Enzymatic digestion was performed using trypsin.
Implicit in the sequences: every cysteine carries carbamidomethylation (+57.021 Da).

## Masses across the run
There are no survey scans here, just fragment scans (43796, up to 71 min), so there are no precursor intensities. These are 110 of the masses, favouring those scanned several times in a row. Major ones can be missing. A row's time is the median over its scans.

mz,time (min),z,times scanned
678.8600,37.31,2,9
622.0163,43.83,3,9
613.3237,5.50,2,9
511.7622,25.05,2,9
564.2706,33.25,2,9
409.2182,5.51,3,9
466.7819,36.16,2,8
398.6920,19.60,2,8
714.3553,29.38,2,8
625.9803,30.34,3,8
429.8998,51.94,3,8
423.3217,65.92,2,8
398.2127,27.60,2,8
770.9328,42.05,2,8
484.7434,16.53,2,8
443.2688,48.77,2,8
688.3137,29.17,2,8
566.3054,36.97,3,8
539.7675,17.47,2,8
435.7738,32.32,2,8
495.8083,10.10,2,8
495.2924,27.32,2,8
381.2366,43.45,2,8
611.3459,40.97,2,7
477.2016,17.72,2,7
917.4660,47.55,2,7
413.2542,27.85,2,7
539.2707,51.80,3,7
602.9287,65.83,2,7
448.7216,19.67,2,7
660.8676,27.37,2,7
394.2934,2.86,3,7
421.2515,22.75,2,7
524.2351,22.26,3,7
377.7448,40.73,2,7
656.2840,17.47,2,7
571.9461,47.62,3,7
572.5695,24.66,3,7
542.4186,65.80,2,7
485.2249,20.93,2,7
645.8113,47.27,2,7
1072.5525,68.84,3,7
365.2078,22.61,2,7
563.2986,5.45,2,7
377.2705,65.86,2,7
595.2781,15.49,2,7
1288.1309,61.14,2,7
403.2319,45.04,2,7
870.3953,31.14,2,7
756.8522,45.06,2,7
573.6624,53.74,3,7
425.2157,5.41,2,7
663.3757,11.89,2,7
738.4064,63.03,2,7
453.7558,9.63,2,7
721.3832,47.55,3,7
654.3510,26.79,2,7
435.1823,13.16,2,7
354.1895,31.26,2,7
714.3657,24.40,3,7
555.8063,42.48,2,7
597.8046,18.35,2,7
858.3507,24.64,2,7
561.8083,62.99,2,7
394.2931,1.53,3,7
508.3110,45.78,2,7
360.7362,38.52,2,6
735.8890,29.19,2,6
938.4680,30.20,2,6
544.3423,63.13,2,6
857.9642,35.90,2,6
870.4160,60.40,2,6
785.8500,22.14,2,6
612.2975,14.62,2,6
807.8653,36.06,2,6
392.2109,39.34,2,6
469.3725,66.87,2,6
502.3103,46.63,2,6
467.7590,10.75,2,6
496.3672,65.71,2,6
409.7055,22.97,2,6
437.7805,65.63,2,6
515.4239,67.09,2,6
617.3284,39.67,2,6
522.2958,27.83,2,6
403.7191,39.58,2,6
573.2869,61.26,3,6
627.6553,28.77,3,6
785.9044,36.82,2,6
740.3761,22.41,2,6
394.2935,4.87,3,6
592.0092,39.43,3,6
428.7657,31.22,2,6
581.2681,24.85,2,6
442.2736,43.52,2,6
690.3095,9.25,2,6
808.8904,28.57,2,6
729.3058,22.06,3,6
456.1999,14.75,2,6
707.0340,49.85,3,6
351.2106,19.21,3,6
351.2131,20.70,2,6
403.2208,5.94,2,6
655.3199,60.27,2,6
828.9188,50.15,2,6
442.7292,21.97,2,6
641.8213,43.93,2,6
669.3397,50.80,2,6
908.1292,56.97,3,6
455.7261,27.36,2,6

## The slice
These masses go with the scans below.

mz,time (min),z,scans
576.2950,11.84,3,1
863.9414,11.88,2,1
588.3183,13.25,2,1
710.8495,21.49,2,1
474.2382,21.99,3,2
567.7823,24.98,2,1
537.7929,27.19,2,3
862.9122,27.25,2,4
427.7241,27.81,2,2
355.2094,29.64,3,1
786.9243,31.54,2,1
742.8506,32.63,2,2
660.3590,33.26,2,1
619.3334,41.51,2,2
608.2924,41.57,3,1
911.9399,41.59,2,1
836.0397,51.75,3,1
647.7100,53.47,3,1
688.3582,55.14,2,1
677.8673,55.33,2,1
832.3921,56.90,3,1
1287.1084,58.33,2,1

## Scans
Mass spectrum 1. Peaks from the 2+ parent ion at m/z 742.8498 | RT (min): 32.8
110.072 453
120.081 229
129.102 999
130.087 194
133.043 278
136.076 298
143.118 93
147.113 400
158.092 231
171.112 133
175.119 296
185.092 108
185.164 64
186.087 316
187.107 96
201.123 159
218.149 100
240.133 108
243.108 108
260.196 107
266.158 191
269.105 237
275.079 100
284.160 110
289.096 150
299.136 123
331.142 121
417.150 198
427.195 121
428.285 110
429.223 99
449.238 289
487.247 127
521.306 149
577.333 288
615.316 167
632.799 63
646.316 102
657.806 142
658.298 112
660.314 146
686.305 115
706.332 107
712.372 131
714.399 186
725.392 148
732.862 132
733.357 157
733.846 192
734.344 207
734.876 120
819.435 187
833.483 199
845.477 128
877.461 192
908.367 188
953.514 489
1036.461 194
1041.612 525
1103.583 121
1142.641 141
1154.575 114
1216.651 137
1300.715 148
Assignment: LGCNYYHKPSVF, probability 99%
Ion assignments: 449.238 y4, 577.333 y5 +K, 714.399 y6 +H, 877.461 y7 +Y, 1154.575 y9 +NY, 657.806 y10^2 +C, 686.305 y11^2 +G, 171.112 b2 +LG, 331.142 b3 +C, 908.367 b7, 1036.461 b8 +K, 660.314 b11^2 +PSV, 143.118 a2, 733.846 precursor-H2O^2, 734.344 precursor-NH3^2, 284.160 internal-PSV, 429.223 internal-YHK, 110.072 imm(H), 120.081 imm(F), 133.043 imm(C(cam)), 136.076 imm(Y)

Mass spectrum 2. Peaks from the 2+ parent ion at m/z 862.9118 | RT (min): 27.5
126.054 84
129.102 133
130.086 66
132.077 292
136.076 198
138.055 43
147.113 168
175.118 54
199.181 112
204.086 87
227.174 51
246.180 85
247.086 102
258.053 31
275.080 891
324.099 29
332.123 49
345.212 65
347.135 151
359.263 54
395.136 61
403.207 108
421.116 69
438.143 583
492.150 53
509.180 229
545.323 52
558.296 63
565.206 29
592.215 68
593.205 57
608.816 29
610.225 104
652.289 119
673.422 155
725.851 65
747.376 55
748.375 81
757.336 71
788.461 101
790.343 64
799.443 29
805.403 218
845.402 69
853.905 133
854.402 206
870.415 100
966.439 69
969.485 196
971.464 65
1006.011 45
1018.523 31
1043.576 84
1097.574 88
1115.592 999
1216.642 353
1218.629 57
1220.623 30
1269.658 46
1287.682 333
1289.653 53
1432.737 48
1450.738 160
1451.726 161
Assignment: NCYATPTEDKADLVK, probability 99%
Ion assignments: 147.113 y1 +K, 246.180 y2 +V, 359.263 y3 +L, 545.323 y5 +AD, 673.422 y6 +K, 788.461 y7 +D, 1018.523 y9 +TE, 1115.592 y10 +P, 558.296 y10^2, 1216.642 y11 +T, 608.816 y11^2, 1287.682 y12 +A, 1450.738 y13 +Y, 275.080 b2 +NC, 438.143 b3 +Y, 509.180 b4 +A, 610.225 b5 +T, 129.102 y1-H2O, 130.086 y1-NH3, 1097.574 y10-H2O, 1269.658 y12-H2O, 1432.737 y13-H2O, 258.053 b2-NH3, 421.116 b3-NH3, 492.150 b4-NH3, 592.215 b5-H2O, 593.205 b5-NH3, 247.086 a2, 853.905 precursor-H2O^2, 854.402 precursor-NH3^2, 324.099 internal-CY, 395.136 internal-CYA, 136.076 imm(Y)

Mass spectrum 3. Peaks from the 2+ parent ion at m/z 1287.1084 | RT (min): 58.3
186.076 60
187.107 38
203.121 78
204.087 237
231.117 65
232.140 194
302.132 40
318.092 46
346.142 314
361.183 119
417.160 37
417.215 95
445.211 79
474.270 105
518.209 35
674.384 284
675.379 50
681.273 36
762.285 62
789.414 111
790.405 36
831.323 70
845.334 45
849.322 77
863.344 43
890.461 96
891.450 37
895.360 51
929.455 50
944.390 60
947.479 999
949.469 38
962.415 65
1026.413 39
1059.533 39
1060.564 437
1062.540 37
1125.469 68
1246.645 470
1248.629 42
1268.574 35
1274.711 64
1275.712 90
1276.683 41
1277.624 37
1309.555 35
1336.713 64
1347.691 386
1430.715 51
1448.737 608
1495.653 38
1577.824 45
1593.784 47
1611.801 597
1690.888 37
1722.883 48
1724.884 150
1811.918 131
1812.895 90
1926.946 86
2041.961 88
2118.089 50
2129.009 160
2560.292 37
Assignment: MVDVSDDSLYTTWIGTDSLLEGR, probability 99%
Ion assignments: 232.140 y2 +GR, 361.183 y3 +E, 474.270 y4 +L, 674.384 y6 +SL, 789.414 y7 +D, 890.461 y8 +T, 947.479 y9 +G, 1060.564 y10 +I, 1246.645 y11 +W, 1347.691 y12 +T, 1448.737 y13 +T, 1611.801 y14 +Y, 1724.884 y15 +L, 1811.918 y16 +S, 1926.946 y17 +D, 2041.961 y18 +D, 2129.009 y19 +S, 231.117 b2 +MV, 346.142 b3 +D, 445.211 b4 +V, 849.322 b8, 962.415 b9 +L, 1125.469 b10 +Y, 1593.784 y14-H2O, 831.323 b8-H2O, 1309.555 b12-H2O, 1495.653 b13-H2O, 203.121 a2, 417.215 a4, 187.107 internal-VS, 302.132 internal-DVS, 318.092 internal-SDD, 417.160 internal-DVSD

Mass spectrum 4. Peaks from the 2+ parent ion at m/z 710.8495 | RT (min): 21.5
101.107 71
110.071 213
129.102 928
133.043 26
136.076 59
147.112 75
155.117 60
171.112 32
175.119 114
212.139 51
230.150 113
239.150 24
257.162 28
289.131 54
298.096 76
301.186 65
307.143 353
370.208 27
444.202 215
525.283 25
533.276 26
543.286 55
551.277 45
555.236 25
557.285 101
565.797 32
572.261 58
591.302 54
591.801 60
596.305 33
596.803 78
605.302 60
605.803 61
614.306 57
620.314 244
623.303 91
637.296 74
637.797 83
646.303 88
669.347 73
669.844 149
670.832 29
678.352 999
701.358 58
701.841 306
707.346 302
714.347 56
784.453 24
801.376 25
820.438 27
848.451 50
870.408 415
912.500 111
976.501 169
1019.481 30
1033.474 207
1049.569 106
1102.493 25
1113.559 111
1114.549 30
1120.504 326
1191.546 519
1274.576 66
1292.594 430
Assignment: KTASYYSPYGQR, probability 99%
Ion assignments: 175.119 y1 +R, 620.314 y5, 707.346 y6 +S, 870.408 y7 +Y, 1033.474 y8 +Y, 1120.504 y9 +S, 1191.546 y10 +A, 1292.594 y11 +T, 230.150 b2 +KT, 301.186 b3 +A, 551.277 b5 +SY, 714.347 b6 +Y, 801.376 b7 +S, 1102.493 y9-H2O, 1274.576 y11-H2O, 637.797 y11-H2O^2, 212.139 b2-H2O, 370.208 b4-H2O, 533.276 b5-H2O, 101.107 a1, 701.841 precursor-H2O^2, 136.076 imm(Y)
Probably co-isolated: RLGM[Oxidation]FNIQHCK, 2+, precursor 710.35. Ions: 147.112 y1, 307.143 y2, 444.202 y3, 572.261 y4, 976.501 b8, 1113.559 b9

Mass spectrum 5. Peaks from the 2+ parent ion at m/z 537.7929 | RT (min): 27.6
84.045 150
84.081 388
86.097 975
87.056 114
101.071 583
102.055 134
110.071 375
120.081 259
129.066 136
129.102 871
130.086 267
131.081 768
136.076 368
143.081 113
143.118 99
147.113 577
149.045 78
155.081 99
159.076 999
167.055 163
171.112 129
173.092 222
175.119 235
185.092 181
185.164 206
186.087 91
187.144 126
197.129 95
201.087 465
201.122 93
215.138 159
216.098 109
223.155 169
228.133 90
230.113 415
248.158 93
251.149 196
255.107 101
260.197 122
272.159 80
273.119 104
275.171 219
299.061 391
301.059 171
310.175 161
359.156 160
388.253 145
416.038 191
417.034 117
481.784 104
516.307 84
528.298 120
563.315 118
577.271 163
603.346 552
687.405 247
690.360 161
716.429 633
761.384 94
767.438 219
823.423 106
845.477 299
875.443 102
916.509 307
Assignment: SAAELSQIGAK, probability 99%
Ion assignments: 147.113 y1 +K, 275.171 y3 +GA, 388.253 y4 +I, 603.346 y6 +SQ, 716.429 y7 +L, 845.477 y8 +E, 916.509 y9 +A, 159.076 b2 +SA, 230.113 b3 +A, 359.156 b4 +E, 129.102 y1-H2O, 130.086 y1-NH3, 201.122 y2-NH3, 131.081 a2, 129.066 internal-GA, 143.081 internal-AA, 143.118 internal-IG-CO, 171.112 internal-IG, 173.092 internal-AE-CO, 201.087 internal-AE, 216.098 internal-SQ, 84.045 imm(E-H2O), 84.081 imm(K-NH3), 86.097 imm(L/I), 101.071 imm(Q), 102.055 imm(E)

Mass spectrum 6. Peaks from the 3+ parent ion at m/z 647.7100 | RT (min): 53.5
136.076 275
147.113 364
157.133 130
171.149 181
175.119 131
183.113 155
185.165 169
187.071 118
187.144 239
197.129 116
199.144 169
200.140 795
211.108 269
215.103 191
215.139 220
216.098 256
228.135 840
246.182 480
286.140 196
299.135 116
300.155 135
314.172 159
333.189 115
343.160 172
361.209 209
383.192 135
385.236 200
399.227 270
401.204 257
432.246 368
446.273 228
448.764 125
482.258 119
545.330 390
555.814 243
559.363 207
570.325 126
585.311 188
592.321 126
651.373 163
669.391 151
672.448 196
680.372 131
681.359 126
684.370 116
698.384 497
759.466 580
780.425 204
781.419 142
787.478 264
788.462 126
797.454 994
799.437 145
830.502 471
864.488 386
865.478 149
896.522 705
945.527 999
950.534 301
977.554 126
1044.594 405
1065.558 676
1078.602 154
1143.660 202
Assignment: VQDNKLVVVDALTLADVK at M+1, probability 99%
Ion assignments: 147.113 y1 +K, 246.182 y2 +V, 361.209 y3 +D, 432.246 y4 +A, 545.330 y5 +L, 759.466 y7 +LT, 830.502 y8 +A, 945.527 y9 +D, 1044.594 y10 +V, 1143.660 y11 +V, 228.135 b2 +VQ, 343.160 b3 +D, 698.384 b6 +NKL, 797.454 b7 +V, 399.227 b7^2, 896.522 b8 +V, 448.764 b8^2, 555.814 b10^2 +VD, 211.108 b2-NH3, 680.372 b6-H2O, 681.359 b6-NH3, 780.425 b7-NH3, 200.140 a2, 171.149 internal-VV-CO, 187.071 internal-DA, 187.144 internal-LT-CO, 197.129 internal-LT-H2O, 199.144 internal-VV, 215.103 internal-VD, 215.139 internal-LT, 286.140 internal-VDA, 300.155 internal-DAL, 314.172 internal-VVD, 401.204 internal-DALT

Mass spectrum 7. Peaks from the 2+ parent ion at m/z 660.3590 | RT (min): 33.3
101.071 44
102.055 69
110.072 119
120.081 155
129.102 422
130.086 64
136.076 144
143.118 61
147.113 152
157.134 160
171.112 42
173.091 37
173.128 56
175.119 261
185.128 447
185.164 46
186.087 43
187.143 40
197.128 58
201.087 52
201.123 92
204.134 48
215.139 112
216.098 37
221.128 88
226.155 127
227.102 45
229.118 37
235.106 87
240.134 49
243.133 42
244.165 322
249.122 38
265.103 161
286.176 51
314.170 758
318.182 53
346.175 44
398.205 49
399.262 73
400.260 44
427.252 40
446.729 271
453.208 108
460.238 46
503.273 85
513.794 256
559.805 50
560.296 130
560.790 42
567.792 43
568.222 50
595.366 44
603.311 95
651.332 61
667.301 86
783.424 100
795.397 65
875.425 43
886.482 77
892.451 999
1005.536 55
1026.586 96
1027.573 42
Assignment: LAEIPKVDYDR at M+1, probability 99%
Ion assignments: 175.119 y1 +R, 453.208 y3 +YD, 667.301 y5 +VD, 795.397 y6 +K, 398.205 y6^2, 892.451 y7 +P, 446.729 y7^2, 1005.536 y8 +I, 503.273 y8^2, 567.792 y9^2 +E, 603.311 y10^2 +A, 185.128 b2 +LA, 314.170 b3 +E, 427.252 b4 +I, 875.425 y7-NH3, 157.134 a2, 286.176 a3, 399.262 a4, 173.091 internal-AE-CO, 201.087 internal-AE, 215.139 internal-EI-CO, 226.155 internal-PK, 243.133 internal-EI, 102.055 imm(E), 136.076 imm(Y)

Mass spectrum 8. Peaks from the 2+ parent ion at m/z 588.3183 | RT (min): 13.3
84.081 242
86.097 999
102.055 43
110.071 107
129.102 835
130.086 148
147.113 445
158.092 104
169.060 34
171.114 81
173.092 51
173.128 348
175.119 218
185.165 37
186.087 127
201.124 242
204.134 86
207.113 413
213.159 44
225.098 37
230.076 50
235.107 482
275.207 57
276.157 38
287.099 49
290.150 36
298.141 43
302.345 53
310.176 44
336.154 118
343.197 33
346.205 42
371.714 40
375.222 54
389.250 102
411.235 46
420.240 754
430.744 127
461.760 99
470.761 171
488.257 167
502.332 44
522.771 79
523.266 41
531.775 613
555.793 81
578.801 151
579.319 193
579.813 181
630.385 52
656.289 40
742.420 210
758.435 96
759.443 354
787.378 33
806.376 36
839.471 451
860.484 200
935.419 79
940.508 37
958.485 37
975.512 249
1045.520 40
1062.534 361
Assignment: ISDTEQLNKK, probability 99%
Ion assignments: 147.113 y1 +K, 275.207 y2 +K, 389.250 y3 +N, 502.332 y4 +L, 630.385 y5 +Q, 759.443 y6 +E, 860.484 y7 +T, 430.744 y7^2, 975.512 y8 +D, 488.257 y8^2, 1062.534 y9 +S, 531.775 y9^2, 201.124 b2 +IS, 787.378 b7, 129.102 y1-H2O, 130.086 y1-NH3, 742.420 y6-NH3, 371.714 y6-NH3^2, 958.485 y8-NH3, 1045.520 y9-NH3, 522.771 y9-H2O^2, 523.266 y9-NH3^2, 298.141 b3-H2O, 656.289 b6-H2O, 173.128 a2, 579.319 precursor-H2O^2, 579.813 precursor-NH3^2, 84.081 imm(K-NH3), 86.097 imm(L/I), 102.055 imm(E)

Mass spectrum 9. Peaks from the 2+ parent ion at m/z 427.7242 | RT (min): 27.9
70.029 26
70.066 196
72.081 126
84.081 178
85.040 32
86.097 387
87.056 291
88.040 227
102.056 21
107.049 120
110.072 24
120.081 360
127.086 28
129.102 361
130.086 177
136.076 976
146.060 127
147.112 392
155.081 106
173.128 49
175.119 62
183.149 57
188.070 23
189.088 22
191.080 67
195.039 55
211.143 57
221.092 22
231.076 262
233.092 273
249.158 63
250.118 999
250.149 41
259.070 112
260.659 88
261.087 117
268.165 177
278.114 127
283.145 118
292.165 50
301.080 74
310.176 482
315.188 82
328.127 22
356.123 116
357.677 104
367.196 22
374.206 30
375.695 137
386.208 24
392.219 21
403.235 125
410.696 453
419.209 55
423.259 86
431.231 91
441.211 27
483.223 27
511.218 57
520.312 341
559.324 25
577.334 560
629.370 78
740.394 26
Assignment: NYGPLYK, probability 95%
Ion assignments: 147.112 y1 +K, 310.176 y2 +Y, 423.259 y3 +L, 520.312 y4 +P, 260.659 y4^2, 577.334 y5 +G, 740.394 y6 +Y, 278.114 b2 +NY, 129.102 y1-H2O, 130.086 y1-NH3, 292.165 y2-H2O, 261.087 b2-NH3, 87.056 a1, 250.118 a2, 419.209 precursor-NH3^2, 127.086 internal-GP-CO, 155.081 internal-GP, 183.149 internal-PL-CO, 211.143 internal-PL, 221.092 internal-YG, 268.165 internal-GPL, 374.206 internal-PLY, 431.231 internal-YGPL, 70.066 imm(P), 84.081 imm(K-NH3), 86.097 imm(L/I), 136.076 imm(Y)

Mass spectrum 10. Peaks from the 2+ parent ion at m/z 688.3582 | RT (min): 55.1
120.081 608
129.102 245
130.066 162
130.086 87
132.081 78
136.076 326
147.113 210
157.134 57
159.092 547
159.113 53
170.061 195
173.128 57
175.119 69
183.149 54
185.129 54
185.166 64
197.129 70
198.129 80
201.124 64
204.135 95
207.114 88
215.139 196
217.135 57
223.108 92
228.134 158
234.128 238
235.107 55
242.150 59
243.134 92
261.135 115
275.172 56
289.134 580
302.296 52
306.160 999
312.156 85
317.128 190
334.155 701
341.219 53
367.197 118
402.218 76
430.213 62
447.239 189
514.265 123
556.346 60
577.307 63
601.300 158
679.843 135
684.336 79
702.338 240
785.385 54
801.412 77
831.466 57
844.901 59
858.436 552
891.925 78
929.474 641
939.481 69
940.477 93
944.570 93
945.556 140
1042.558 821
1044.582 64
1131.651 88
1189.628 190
Assignment: WFLAGVTSFGYK, probability 99%
Ion assignments: 147.113 y1 +K, 367.197 y3 +GY, 514.265 y4 +F, 601.300 y5 +S, 702.338 y6 +T, 801.412 y7 +V, 858.436 y8 +G, 929.474 y9 +A, 1042.558 y10 +L, 1189.628 y11 +F, 334.155 b2 +WF, 447.239 b3 +L, 129.102 y1-H2O, 130.086 y1-NH3, 684.336 y6-H2O, 306.160 a2, 679.843 precursor-NH3^2, 157.134 internal-LA-CO, 173.128 internal-VT-CO, 185.129 internal-LA, 201.124 internal-VT, 207.114 internal-SF-CO, 228.134 internal-AGV, 235.107 internal-SF, 242.150 internal-LAG, 341.219 internal-LAGV, 120.081 imm(F), 136.076 imm(Y), 159.092 imm(W)

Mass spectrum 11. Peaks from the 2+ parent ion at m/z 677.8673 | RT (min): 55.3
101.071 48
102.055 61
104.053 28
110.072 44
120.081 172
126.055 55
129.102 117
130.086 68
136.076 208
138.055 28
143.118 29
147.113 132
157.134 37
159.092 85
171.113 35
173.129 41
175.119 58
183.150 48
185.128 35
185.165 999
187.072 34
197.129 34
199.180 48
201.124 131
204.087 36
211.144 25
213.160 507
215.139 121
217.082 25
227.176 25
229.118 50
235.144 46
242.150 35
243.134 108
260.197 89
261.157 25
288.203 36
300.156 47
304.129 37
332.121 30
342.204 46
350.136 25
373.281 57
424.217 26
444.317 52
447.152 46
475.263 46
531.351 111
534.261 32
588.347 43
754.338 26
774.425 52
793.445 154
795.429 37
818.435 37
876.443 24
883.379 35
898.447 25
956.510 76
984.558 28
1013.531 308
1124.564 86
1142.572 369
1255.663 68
Assignment: VLEGYDFSALLK, probability 99%
Ion assignments: 147.113 y1 +K, 260.197 y2 +L, 373.281 y3 +L, 444.317 y4 +A, 531.351 y5 +S, 793.445 y7 +DF, 956.510 y8 +Y, 1013.531 y9 +G, 1142.572 y10 +E, 1255.663 y11 +L, 213.160 b2 +VL, 342.204 b3 +E, 129.102 y1-H2O, 130.086 y1-NH3, 1124.564 y10-H2O, 185.165 a2, 157.134 internal-AL-CO, 185.128 internal-AL, 187.072 internal-EG, 199.180 internal-LL-CO, 215.139 internal-LE-CO, 227.176 internal-LL, 243.134 internal-LE, 300.156 internal-LEG, 350.136 internal-EGY, 102.055 imm(E), 120.081 imm(F), 136.076 imm(Y)

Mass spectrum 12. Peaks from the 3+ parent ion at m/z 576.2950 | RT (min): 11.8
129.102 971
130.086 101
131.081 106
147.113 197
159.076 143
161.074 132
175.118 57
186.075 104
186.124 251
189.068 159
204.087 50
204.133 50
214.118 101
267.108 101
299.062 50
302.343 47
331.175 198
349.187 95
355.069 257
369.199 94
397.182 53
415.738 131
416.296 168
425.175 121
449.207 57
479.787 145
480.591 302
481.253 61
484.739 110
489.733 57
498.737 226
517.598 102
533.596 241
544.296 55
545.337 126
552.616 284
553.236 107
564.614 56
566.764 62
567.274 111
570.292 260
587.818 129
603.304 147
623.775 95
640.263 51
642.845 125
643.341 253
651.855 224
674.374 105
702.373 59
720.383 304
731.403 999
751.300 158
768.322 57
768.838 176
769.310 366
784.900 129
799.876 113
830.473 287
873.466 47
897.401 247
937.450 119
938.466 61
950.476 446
Assignment: ASEHQSEKVGEEIRK, probability 99%
Ion assignments: 147.113 y1 +K, 416.296 y3 +IR, 545.337 y4 +E, 674.374 y5 +E, 731.403 y6 +G, 830.473 y7 +V, 415.738 y7^2, 479.787 y8^2 +K, 587.818 y10^2 +SE, 651.855 y11^2 +Q, 720.383 y12^2 +H, 480.591 y12^3, 784.900 y13^2 +E, 552.616 y14^3 +S, 159.076 b2 +AS, 425.175 b4 +EH, 553.236 b5 +Q, 640.263 b6 +S, 769.310 b7 +E, 897.401 b8 +K, 449.207 b8^2, 498.737 b9^2 +V, 129.102 y1-H2O, 130.086 y1-NH3, 642.845 y11-H2O^2, 643.341 y11-NH3^2, 204.087 b4-H2O^2, 751.300 b7-H2O, 489.733 b9-H2O^2, 131.081 a2, 397.182 a4, 570.292 precursor-H2O^3, 267.108 internal-EH

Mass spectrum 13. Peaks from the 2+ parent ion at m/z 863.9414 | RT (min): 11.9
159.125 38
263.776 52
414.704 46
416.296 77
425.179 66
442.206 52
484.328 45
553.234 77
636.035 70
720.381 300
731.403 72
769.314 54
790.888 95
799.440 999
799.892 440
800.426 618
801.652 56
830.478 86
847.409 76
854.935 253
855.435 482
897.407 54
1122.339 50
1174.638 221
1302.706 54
Same neutral mass as scan 12, in a different charge state and at about the same time. The peaks in common include that scan's b4, b5, b7, b8, y3, y6, y7 and y12^2.
Assignment: ASEHQSEKVGEEIRK, probability 99%
Ion assignments: 416.296 y3 +IRK, 731.403 y6 +GEE, 830.478 y7 +V, 1174.638 y10 +SEK, 1302.706 y11 +Q, 720.381 y12^2 +H, 425.179 b4, 553.234 b5 +Q, 769.314 b7 +SE, 897.407 b8 +K, 790.888 b14^2, 854.935 precursor-H2O^2, 855.435 precursor-NH3^2

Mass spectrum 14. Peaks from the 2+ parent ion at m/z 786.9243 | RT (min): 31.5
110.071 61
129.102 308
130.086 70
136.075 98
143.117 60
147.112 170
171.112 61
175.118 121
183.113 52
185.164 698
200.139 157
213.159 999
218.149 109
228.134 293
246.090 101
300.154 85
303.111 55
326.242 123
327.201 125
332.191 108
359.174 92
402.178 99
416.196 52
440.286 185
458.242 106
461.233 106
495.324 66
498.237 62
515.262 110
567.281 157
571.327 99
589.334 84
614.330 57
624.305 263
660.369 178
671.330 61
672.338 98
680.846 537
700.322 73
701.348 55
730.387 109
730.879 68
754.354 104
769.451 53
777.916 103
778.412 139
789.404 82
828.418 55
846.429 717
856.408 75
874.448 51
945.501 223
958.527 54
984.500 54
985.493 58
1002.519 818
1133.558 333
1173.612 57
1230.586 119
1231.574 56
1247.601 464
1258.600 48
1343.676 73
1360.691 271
Assignment: IVINMGVGEAKENAK, probability 99%
Ion assignments: 147.112 y1 +K, 218.149 y2 +A, 332.191 y3 +N, 461.233 y4 +E, 589.334 y5 +K, 660.369 y6 +A, 789.404 y7 +E, 846.429 y8 +G, 945.501 y9 +V, 1002.519 y10 +G, 1133.558 y11 +M, 567.281 y11^2, 1247.601 y12 +N, 624.305 y12^2, 1360.691 y13 +I, 680.846 y13^2, 730.387 y14^2 +V, 213.159 b2 +IV, 326.242 b3 +I, 440.286 b4 +N, 571.327 b5 +M, 129.102 y1-H2O, 130.086 y1-NH3, 200.139 y2-H2O, 828.418 y8-H2O, 985.493 y10-NH3, 1230.586 y12-NH3, 672.338 y13-NH3^2, 185.164 a2, 777.916 precursor-H2O^2, 778.412 precursor-NH3^2, 228.134 internal-IN, 246.090 internal-NM, 303.111 internal-NMG, 327.201 internal-VIN, 359.174 internal-INM, 402.178 internal-NMGV, 416.196 internal-INMG, 458.242 internal-VINM

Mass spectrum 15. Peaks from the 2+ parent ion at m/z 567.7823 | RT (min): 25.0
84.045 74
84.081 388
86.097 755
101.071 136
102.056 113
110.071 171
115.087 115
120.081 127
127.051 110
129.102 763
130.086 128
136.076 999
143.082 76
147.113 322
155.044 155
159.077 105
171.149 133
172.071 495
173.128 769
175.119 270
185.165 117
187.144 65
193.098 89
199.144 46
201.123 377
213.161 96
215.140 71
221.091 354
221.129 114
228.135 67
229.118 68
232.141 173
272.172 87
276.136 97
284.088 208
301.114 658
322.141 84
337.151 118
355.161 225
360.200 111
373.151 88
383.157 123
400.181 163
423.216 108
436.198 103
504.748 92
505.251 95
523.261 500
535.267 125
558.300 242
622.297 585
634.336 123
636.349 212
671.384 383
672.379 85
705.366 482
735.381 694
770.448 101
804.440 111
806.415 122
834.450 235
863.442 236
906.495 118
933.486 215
Assignment: GNEVISVM[Oxidation]NR, probability 99%
Ion assignments: 175.119 y1 +R, 436.198 y3 +M[Oxidation]N, 535.267 y4 +V, 622.297 y5 +S, 735.381 y6 +I, 834.450 y7 +V, 172.071 b2 +GN, 301.114 b3 +E, 400.181 b4 +V, 558.300 y5-CH4SO, 671.384 y6-CH4SO, 770.448 y7-CH4SO, 155.044 b2-NH3, 284.088 b3-NH3, 383.157 b4-NH3, 84.045 imm(E-H2O), 86.097 imm(L/I), 102.056 imm(E)

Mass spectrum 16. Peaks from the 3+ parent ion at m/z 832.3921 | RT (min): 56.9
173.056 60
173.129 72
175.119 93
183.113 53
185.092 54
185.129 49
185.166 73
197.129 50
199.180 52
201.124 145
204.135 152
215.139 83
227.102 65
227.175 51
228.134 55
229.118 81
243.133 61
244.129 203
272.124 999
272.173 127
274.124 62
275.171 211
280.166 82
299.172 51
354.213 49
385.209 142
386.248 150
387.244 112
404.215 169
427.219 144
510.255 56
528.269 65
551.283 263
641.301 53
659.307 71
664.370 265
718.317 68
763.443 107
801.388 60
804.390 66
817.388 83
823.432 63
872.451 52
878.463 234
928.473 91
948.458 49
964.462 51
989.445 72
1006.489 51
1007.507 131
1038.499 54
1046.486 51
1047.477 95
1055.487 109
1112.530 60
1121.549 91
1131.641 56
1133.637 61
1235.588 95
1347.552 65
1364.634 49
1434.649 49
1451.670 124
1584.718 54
Assignment: DGVIPSLETMSENNEDVLFEAGK at M+1, probability 99%
Ion assignments: 204.135 y2 +GK, 275.171 y3 +A, 404.215 y4 +E, 551.283 y5 +F, 664.370 y6 +L, 763.443 y7 +V, 878.463 y8 +D, 1007.507 y9 +E, 1121.549 y10 +N, 1235.588 y11 +N, 1364.634 y12 +E, 1451.670 y13 +S, 1055.487 y19^2, 173.056 b2 +DG, 272.124 b3 +V, 385.209 b4 +I, 1434.649 y13-NH3, 1046.486 y19-H2O^2, 1112.530 b11-H2O, 244.129 a3, 173.129 internal-SL-CO, 183.113 internal-SL-H2O, 185.092 internal-PS, 201.124 internal-SL, 215.139 internal-LE-CO, 243.133 internal-LE, 427.219 internal-PSLE, 528.269 internal-PSLET, 659.307 internal-PSLETM

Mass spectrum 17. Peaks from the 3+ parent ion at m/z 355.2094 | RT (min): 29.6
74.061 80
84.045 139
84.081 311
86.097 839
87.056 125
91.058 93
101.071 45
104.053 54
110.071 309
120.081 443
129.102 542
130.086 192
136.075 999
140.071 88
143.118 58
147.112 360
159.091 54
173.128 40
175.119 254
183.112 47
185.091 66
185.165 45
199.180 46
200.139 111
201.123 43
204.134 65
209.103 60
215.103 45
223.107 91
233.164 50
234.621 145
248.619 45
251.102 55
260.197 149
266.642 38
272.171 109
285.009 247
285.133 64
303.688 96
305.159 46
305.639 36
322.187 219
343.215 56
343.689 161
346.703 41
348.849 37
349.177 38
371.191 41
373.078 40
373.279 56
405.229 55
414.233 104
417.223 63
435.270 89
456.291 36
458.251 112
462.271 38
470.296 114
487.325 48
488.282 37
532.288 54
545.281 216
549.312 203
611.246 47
Assignment: AKVDYNLLK, probability 99%
Ion assignments: 147.112 y1 +K, 74.061 y1^2, 260.197 y2 +L, 373.279 y3 +L, 487.325 y4 +N, 200.139 b2 +AK, 414.233 b4 +VD, 129.102 y1-H2O, 130.086 y1-NH3, 470.296 y4-NH3, 488.282 y8-NH3^2, 183.112 b2-NH3, 84.081 imm(K-NH3), 86.097 imm(L/I), 87.056 imm(N), 136.075 imm(Y)

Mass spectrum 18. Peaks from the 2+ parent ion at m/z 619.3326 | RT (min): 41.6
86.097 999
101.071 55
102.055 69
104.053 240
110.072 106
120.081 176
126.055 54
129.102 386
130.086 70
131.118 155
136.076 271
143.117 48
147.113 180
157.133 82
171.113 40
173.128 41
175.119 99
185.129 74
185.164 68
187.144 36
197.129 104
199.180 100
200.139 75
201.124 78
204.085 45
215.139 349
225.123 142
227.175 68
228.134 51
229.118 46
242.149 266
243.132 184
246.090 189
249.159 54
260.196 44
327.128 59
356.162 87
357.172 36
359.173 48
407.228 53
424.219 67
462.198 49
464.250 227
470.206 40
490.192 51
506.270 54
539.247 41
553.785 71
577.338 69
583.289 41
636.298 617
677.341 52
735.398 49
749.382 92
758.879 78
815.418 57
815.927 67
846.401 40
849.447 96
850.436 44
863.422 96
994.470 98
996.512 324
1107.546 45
Assignment: IQFNSAIGPYK, probability 99%
Ion assignments: 147.113 y1 +K, 407.228 y3 +PY, 464.250 y4 +G, 577.338 y5 +I, 735.398 y7 +SA, 849.447 y8 +N, 996.512 y9 +F, 242.149 b2 +IQ, 129.102 y1-H2O, 130.086 y1-NH3, 1107.546 y10-NH3, 553.785 y10-H2O^2, 225.123 b2-NH3, 86.097 imm(L/I), 101.071 imm(Q), 120.081 imm(F), 136.076 imm(Y)
Probably co-isolated: ELMNIPDNYK, 2+, precursor 618.80. Ions: 243.132 b2, 424.219 y3, 539.247 y4, 636.298 y5, 749.382 y6, 863.422 y7, 994.470 y8

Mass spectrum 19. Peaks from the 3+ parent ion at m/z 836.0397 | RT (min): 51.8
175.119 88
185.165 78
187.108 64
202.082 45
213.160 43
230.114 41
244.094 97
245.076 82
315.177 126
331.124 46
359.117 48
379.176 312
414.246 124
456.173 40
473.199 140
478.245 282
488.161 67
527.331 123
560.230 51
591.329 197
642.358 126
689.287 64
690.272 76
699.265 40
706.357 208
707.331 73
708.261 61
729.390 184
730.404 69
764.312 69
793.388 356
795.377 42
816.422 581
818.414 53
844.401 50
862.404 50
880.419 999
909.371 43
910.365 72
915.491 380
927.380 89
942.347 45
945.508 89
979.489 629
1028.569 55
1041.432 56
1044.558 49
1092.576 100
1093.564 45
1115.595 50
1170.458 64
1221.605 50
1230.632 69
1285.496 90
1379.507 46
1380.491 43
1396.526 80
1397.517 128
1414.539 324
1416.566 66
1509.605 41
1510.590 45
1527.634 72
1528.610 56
Assignment: AASNESFGYNEDEIVSSDIVGM[Oxidation]R, probability 99%
Ion assignments: 175.119 y1 +R, 379.176 y3 +GM[Oxidation], 478.245 y4 +V, 591.329 y5 +I, 706.357 y6 +D, 793.388 y7 +S, 880.419 y8 +S, 979.489 y9 +V, 1092.576 y10 +I, 1221.605 y11 +E, 230.114 b3 +AAS, 473.199 b5 +NE, 560.230 b6 +S, 764.312 b8 +FG, 927.380 b9 +Y, 1041.432 b10 +N, 1170.458 b11 +E, 1285.496 b12 +D, 1414.539 b13 +E, 1527.634 b14 +I, 315.177 y3-CH4SO, 414.246 y4-CH4SO, 527.331 y5-CH4SO, 642.358 y6-CH4SO, 729.390 y7-CH4SO, 816.422 y8-CH4SO, 862.404 y8-H2O, 915.491 y9-CH4SO, 1028.569 y10-CH4SO, 456.173 b5-NH3, 689.287 b7-H2O, 690.272 b7-NH3, 909.371 b9-H2O, 910.365 b9-NH3, 1396.526 b13-H2O, 1397.517 b13-NH3, 1509.605 b14-H2O, 1510.590 b14-NH3, 185.165 internal-IV-CO, 187.108 internal-VS, 202.082 internal-SN, 213.160 internal-IV, 244.094 internal-NE, 245.076 internal-ED, 331.124 internal-SNE, 359.117 internal-NED, 488.161 internal-NEDE

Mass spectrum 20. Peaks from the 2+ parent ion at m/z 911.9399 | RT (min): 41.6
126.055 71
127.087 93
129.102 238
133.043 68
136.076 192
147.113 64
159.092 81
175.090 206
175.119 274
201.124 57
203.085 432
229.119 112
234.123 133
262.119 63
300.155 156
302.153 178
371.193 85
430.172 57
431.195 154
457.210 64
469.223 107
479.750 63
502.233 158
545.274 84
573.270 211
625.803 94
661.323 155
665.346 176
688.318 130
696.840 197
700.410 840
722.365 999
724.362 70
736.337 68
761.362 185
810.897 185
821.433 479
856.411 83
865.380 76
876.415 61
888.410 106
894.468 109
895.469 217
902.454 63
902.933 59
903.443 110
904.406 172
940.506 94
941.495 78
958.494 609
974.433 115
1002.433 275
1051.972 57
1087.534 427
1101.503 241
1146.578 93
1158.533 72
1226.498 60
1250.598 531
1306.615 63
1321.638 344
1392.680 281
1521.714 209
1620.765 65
Assignment: AMVEAAYEHVGPVYMR, probability 90%
Ion assignments: 175.119 y1 +R, 469.223 y3 +YM, 665.346 y5 +PV, 722.365 y6 +G, 821.433 y7 +V, 958.494 y8 +H, 479.750 y8^2, 1087.534 y9 +E, 1250.598 y10 +Y, 625.803 y10^2, 1321.638 y11 +A, 661.323 y11^2, 1392.680 y12 +A, 696.840 y12^2, 1521.714 y13 +E, 761.362 y13^2, 810.897 y14^2 +V, 876.415 y15^2 +M, 203.085 b2 +AM, 302.153 b3 +V, 431.195 b4 +E, 502.233 b5 +A, 573.270 b6 +A, 736.337 b7 +Y, 865.380 b8 +E, 1002.433 b9 +H, 1101.503 b10 +V, 1158.533 b11 +G, 175.090 a2, 545.274 a6, 974.433 a9, 902.933 precursor-H2O^2, 201.124 internal-VE-CO, 229.119 internal-VE, 300.155 internal-VEA, 371.193 internal-VEAA, 430.172 internal-YEH, 136.076 imm(Y)

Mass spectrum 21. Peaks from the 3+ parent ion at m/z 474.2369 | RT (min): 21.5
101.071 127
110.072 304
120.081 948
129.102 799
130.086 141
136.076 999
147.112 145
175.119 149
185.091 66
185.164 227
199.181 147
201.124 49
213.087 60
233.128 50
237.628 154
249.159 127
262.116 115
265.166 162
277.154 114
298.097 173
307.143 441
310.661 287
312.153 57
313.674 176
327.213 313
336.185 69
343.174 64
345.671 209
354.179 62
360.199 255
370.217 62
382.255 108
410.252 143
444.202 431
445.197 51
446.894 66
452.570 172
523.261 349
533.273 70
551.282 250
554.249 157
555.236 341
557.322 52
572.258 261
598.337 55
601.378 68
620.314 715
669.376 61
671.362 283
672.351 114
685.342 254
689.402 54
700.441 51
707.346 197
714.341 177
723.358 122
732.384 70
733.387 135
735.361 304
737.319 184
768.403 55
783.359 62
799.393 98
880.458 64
Same neutral mass as scan 4, at another charge and at about the same time. The peaks in common include scan 4's b5, b6, y1, y5 and y6.
Assignment: KTASYYSPYGQR, probability 90%
Ion assignments: 175.119 y1 +R, 360.199 y3 +GQ, 523.261 y4 +Y, 620.314 y5 +P, 310.661 y5^2, 707.346 y6 +S, 354.179 y6^2, 551.282 b5, 714.341 b6 +Y, 343.174 y3-NH3, 533.273 b5-H2O, 783.359 b7-H2O, 101.071 imm(Q), 136.076 imm(Y)
Probably co-isolated: RLGM[Oxidation]FNIQHCK, 3+, precursor 473.90. Ions: 147.112 y1, 307.143 y2, 327.213 b3, 444.202 y3, 572.258 y4, 685.342 y5, 735.361 b6

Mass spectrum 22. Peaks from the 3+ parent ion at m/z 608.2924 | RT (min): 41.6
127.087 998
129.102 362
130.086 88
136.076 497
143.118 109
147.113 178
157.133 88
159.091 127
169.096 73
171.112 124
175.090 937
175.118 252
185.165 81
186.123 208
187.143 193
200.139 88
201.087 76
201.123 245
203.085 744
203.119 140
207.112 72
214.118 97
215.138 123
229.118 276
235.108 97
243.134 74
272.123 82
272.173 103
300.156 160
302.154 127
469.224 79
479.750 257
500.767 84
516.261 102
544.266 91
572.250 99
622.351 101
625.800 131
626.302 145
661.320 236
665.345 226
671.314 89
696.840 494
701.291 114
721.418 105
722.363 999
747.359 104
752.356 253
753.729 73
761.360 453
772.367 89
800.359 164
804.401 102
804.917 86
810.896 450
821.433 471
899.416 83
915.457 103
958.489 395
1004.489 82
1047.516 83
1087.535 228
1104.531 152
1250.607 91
Same neutral mass as scan 20, in a different charge state and at about the same time. The peaks in common include that scan's y8^2, y9, y10, y10^2, y11^2, y12^2, y13^2 and y14^2.
Assignment: AMVEAAYEHVGPVYMR, probability 99%
Ion assignments: 175.118 y1 +R, 469.224 y3 +YM, 665.345 y5 +PV, 722.363 y6 +G, 821.433 y7 +V, 958.489 y8 +H, 479.750 y8^2, 1087.535 y9 +E, 544.266 y9^2, 1250.607 y10 +Y, 625.800 y10^2, 661.320 y11^2 +A, 696.840 y12^2 +A, 761.360 y13^2 +E, 810.896 y14^2 +V, 203.085 b2 +AM, 302.154 b3 +V, 804.401 y7-NH3, 752.356 y13-H2O^2, 175.090 a2, 201.087 internal-EA, 201.123 internal-VE-CO, 207.112 internal-AY-CO, 229.118 internal-VE, 235.108 internal-AY, 272.123 internal-EAA, 300.156 internal-VEA, 136.076 imm(Y), 626.302 y10^2 M+1

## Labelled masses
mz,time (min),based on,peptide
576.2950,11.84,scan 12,ASEHQSEKVGEEIRK
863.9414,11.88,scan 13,ASEHQSEKVGEEIRK
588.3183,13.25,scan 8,ISDTEQLNKK
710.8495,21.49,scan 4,KTASYYSPYGQR
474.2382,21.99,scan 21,KTASYYSPYGQR
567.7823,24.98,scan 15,GNEVISVM[Oxidation]NR
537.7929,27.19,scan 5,SAAELSQIGAK
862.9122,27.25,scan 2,NCYATPTEDKADLVK
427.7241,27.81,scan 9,NYGPLYK
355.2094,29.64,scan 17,AKVDYNLLK
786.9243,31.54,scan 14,IVINMGVGEAKENAK
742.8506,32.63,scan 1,LGCNYYHKPSVF
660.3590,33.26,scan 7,LAEIPKVDYDR at M+1
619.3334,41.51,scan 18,IQFNSAIGPYK
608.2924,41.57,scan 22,AMVEAAYEHVGPVYMR
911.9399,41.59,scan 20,AMVEAAYEHVGPVYMR
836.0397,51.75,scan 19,AASNESFGYNEDEIVSSDIVGM[Oxidation]R
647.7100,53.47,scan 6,VQDNKLVVVDALTLADVK at M+1
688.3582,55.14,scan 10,WFLAGVTSFGYK
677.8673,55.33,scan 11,VLEGYDFSALLK
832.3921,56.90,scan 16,DGVIPSLETMSENNEDVLFEAGK at M+1
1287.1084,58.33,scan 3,MVDVSDDSLYTTWIGTDSLLEGR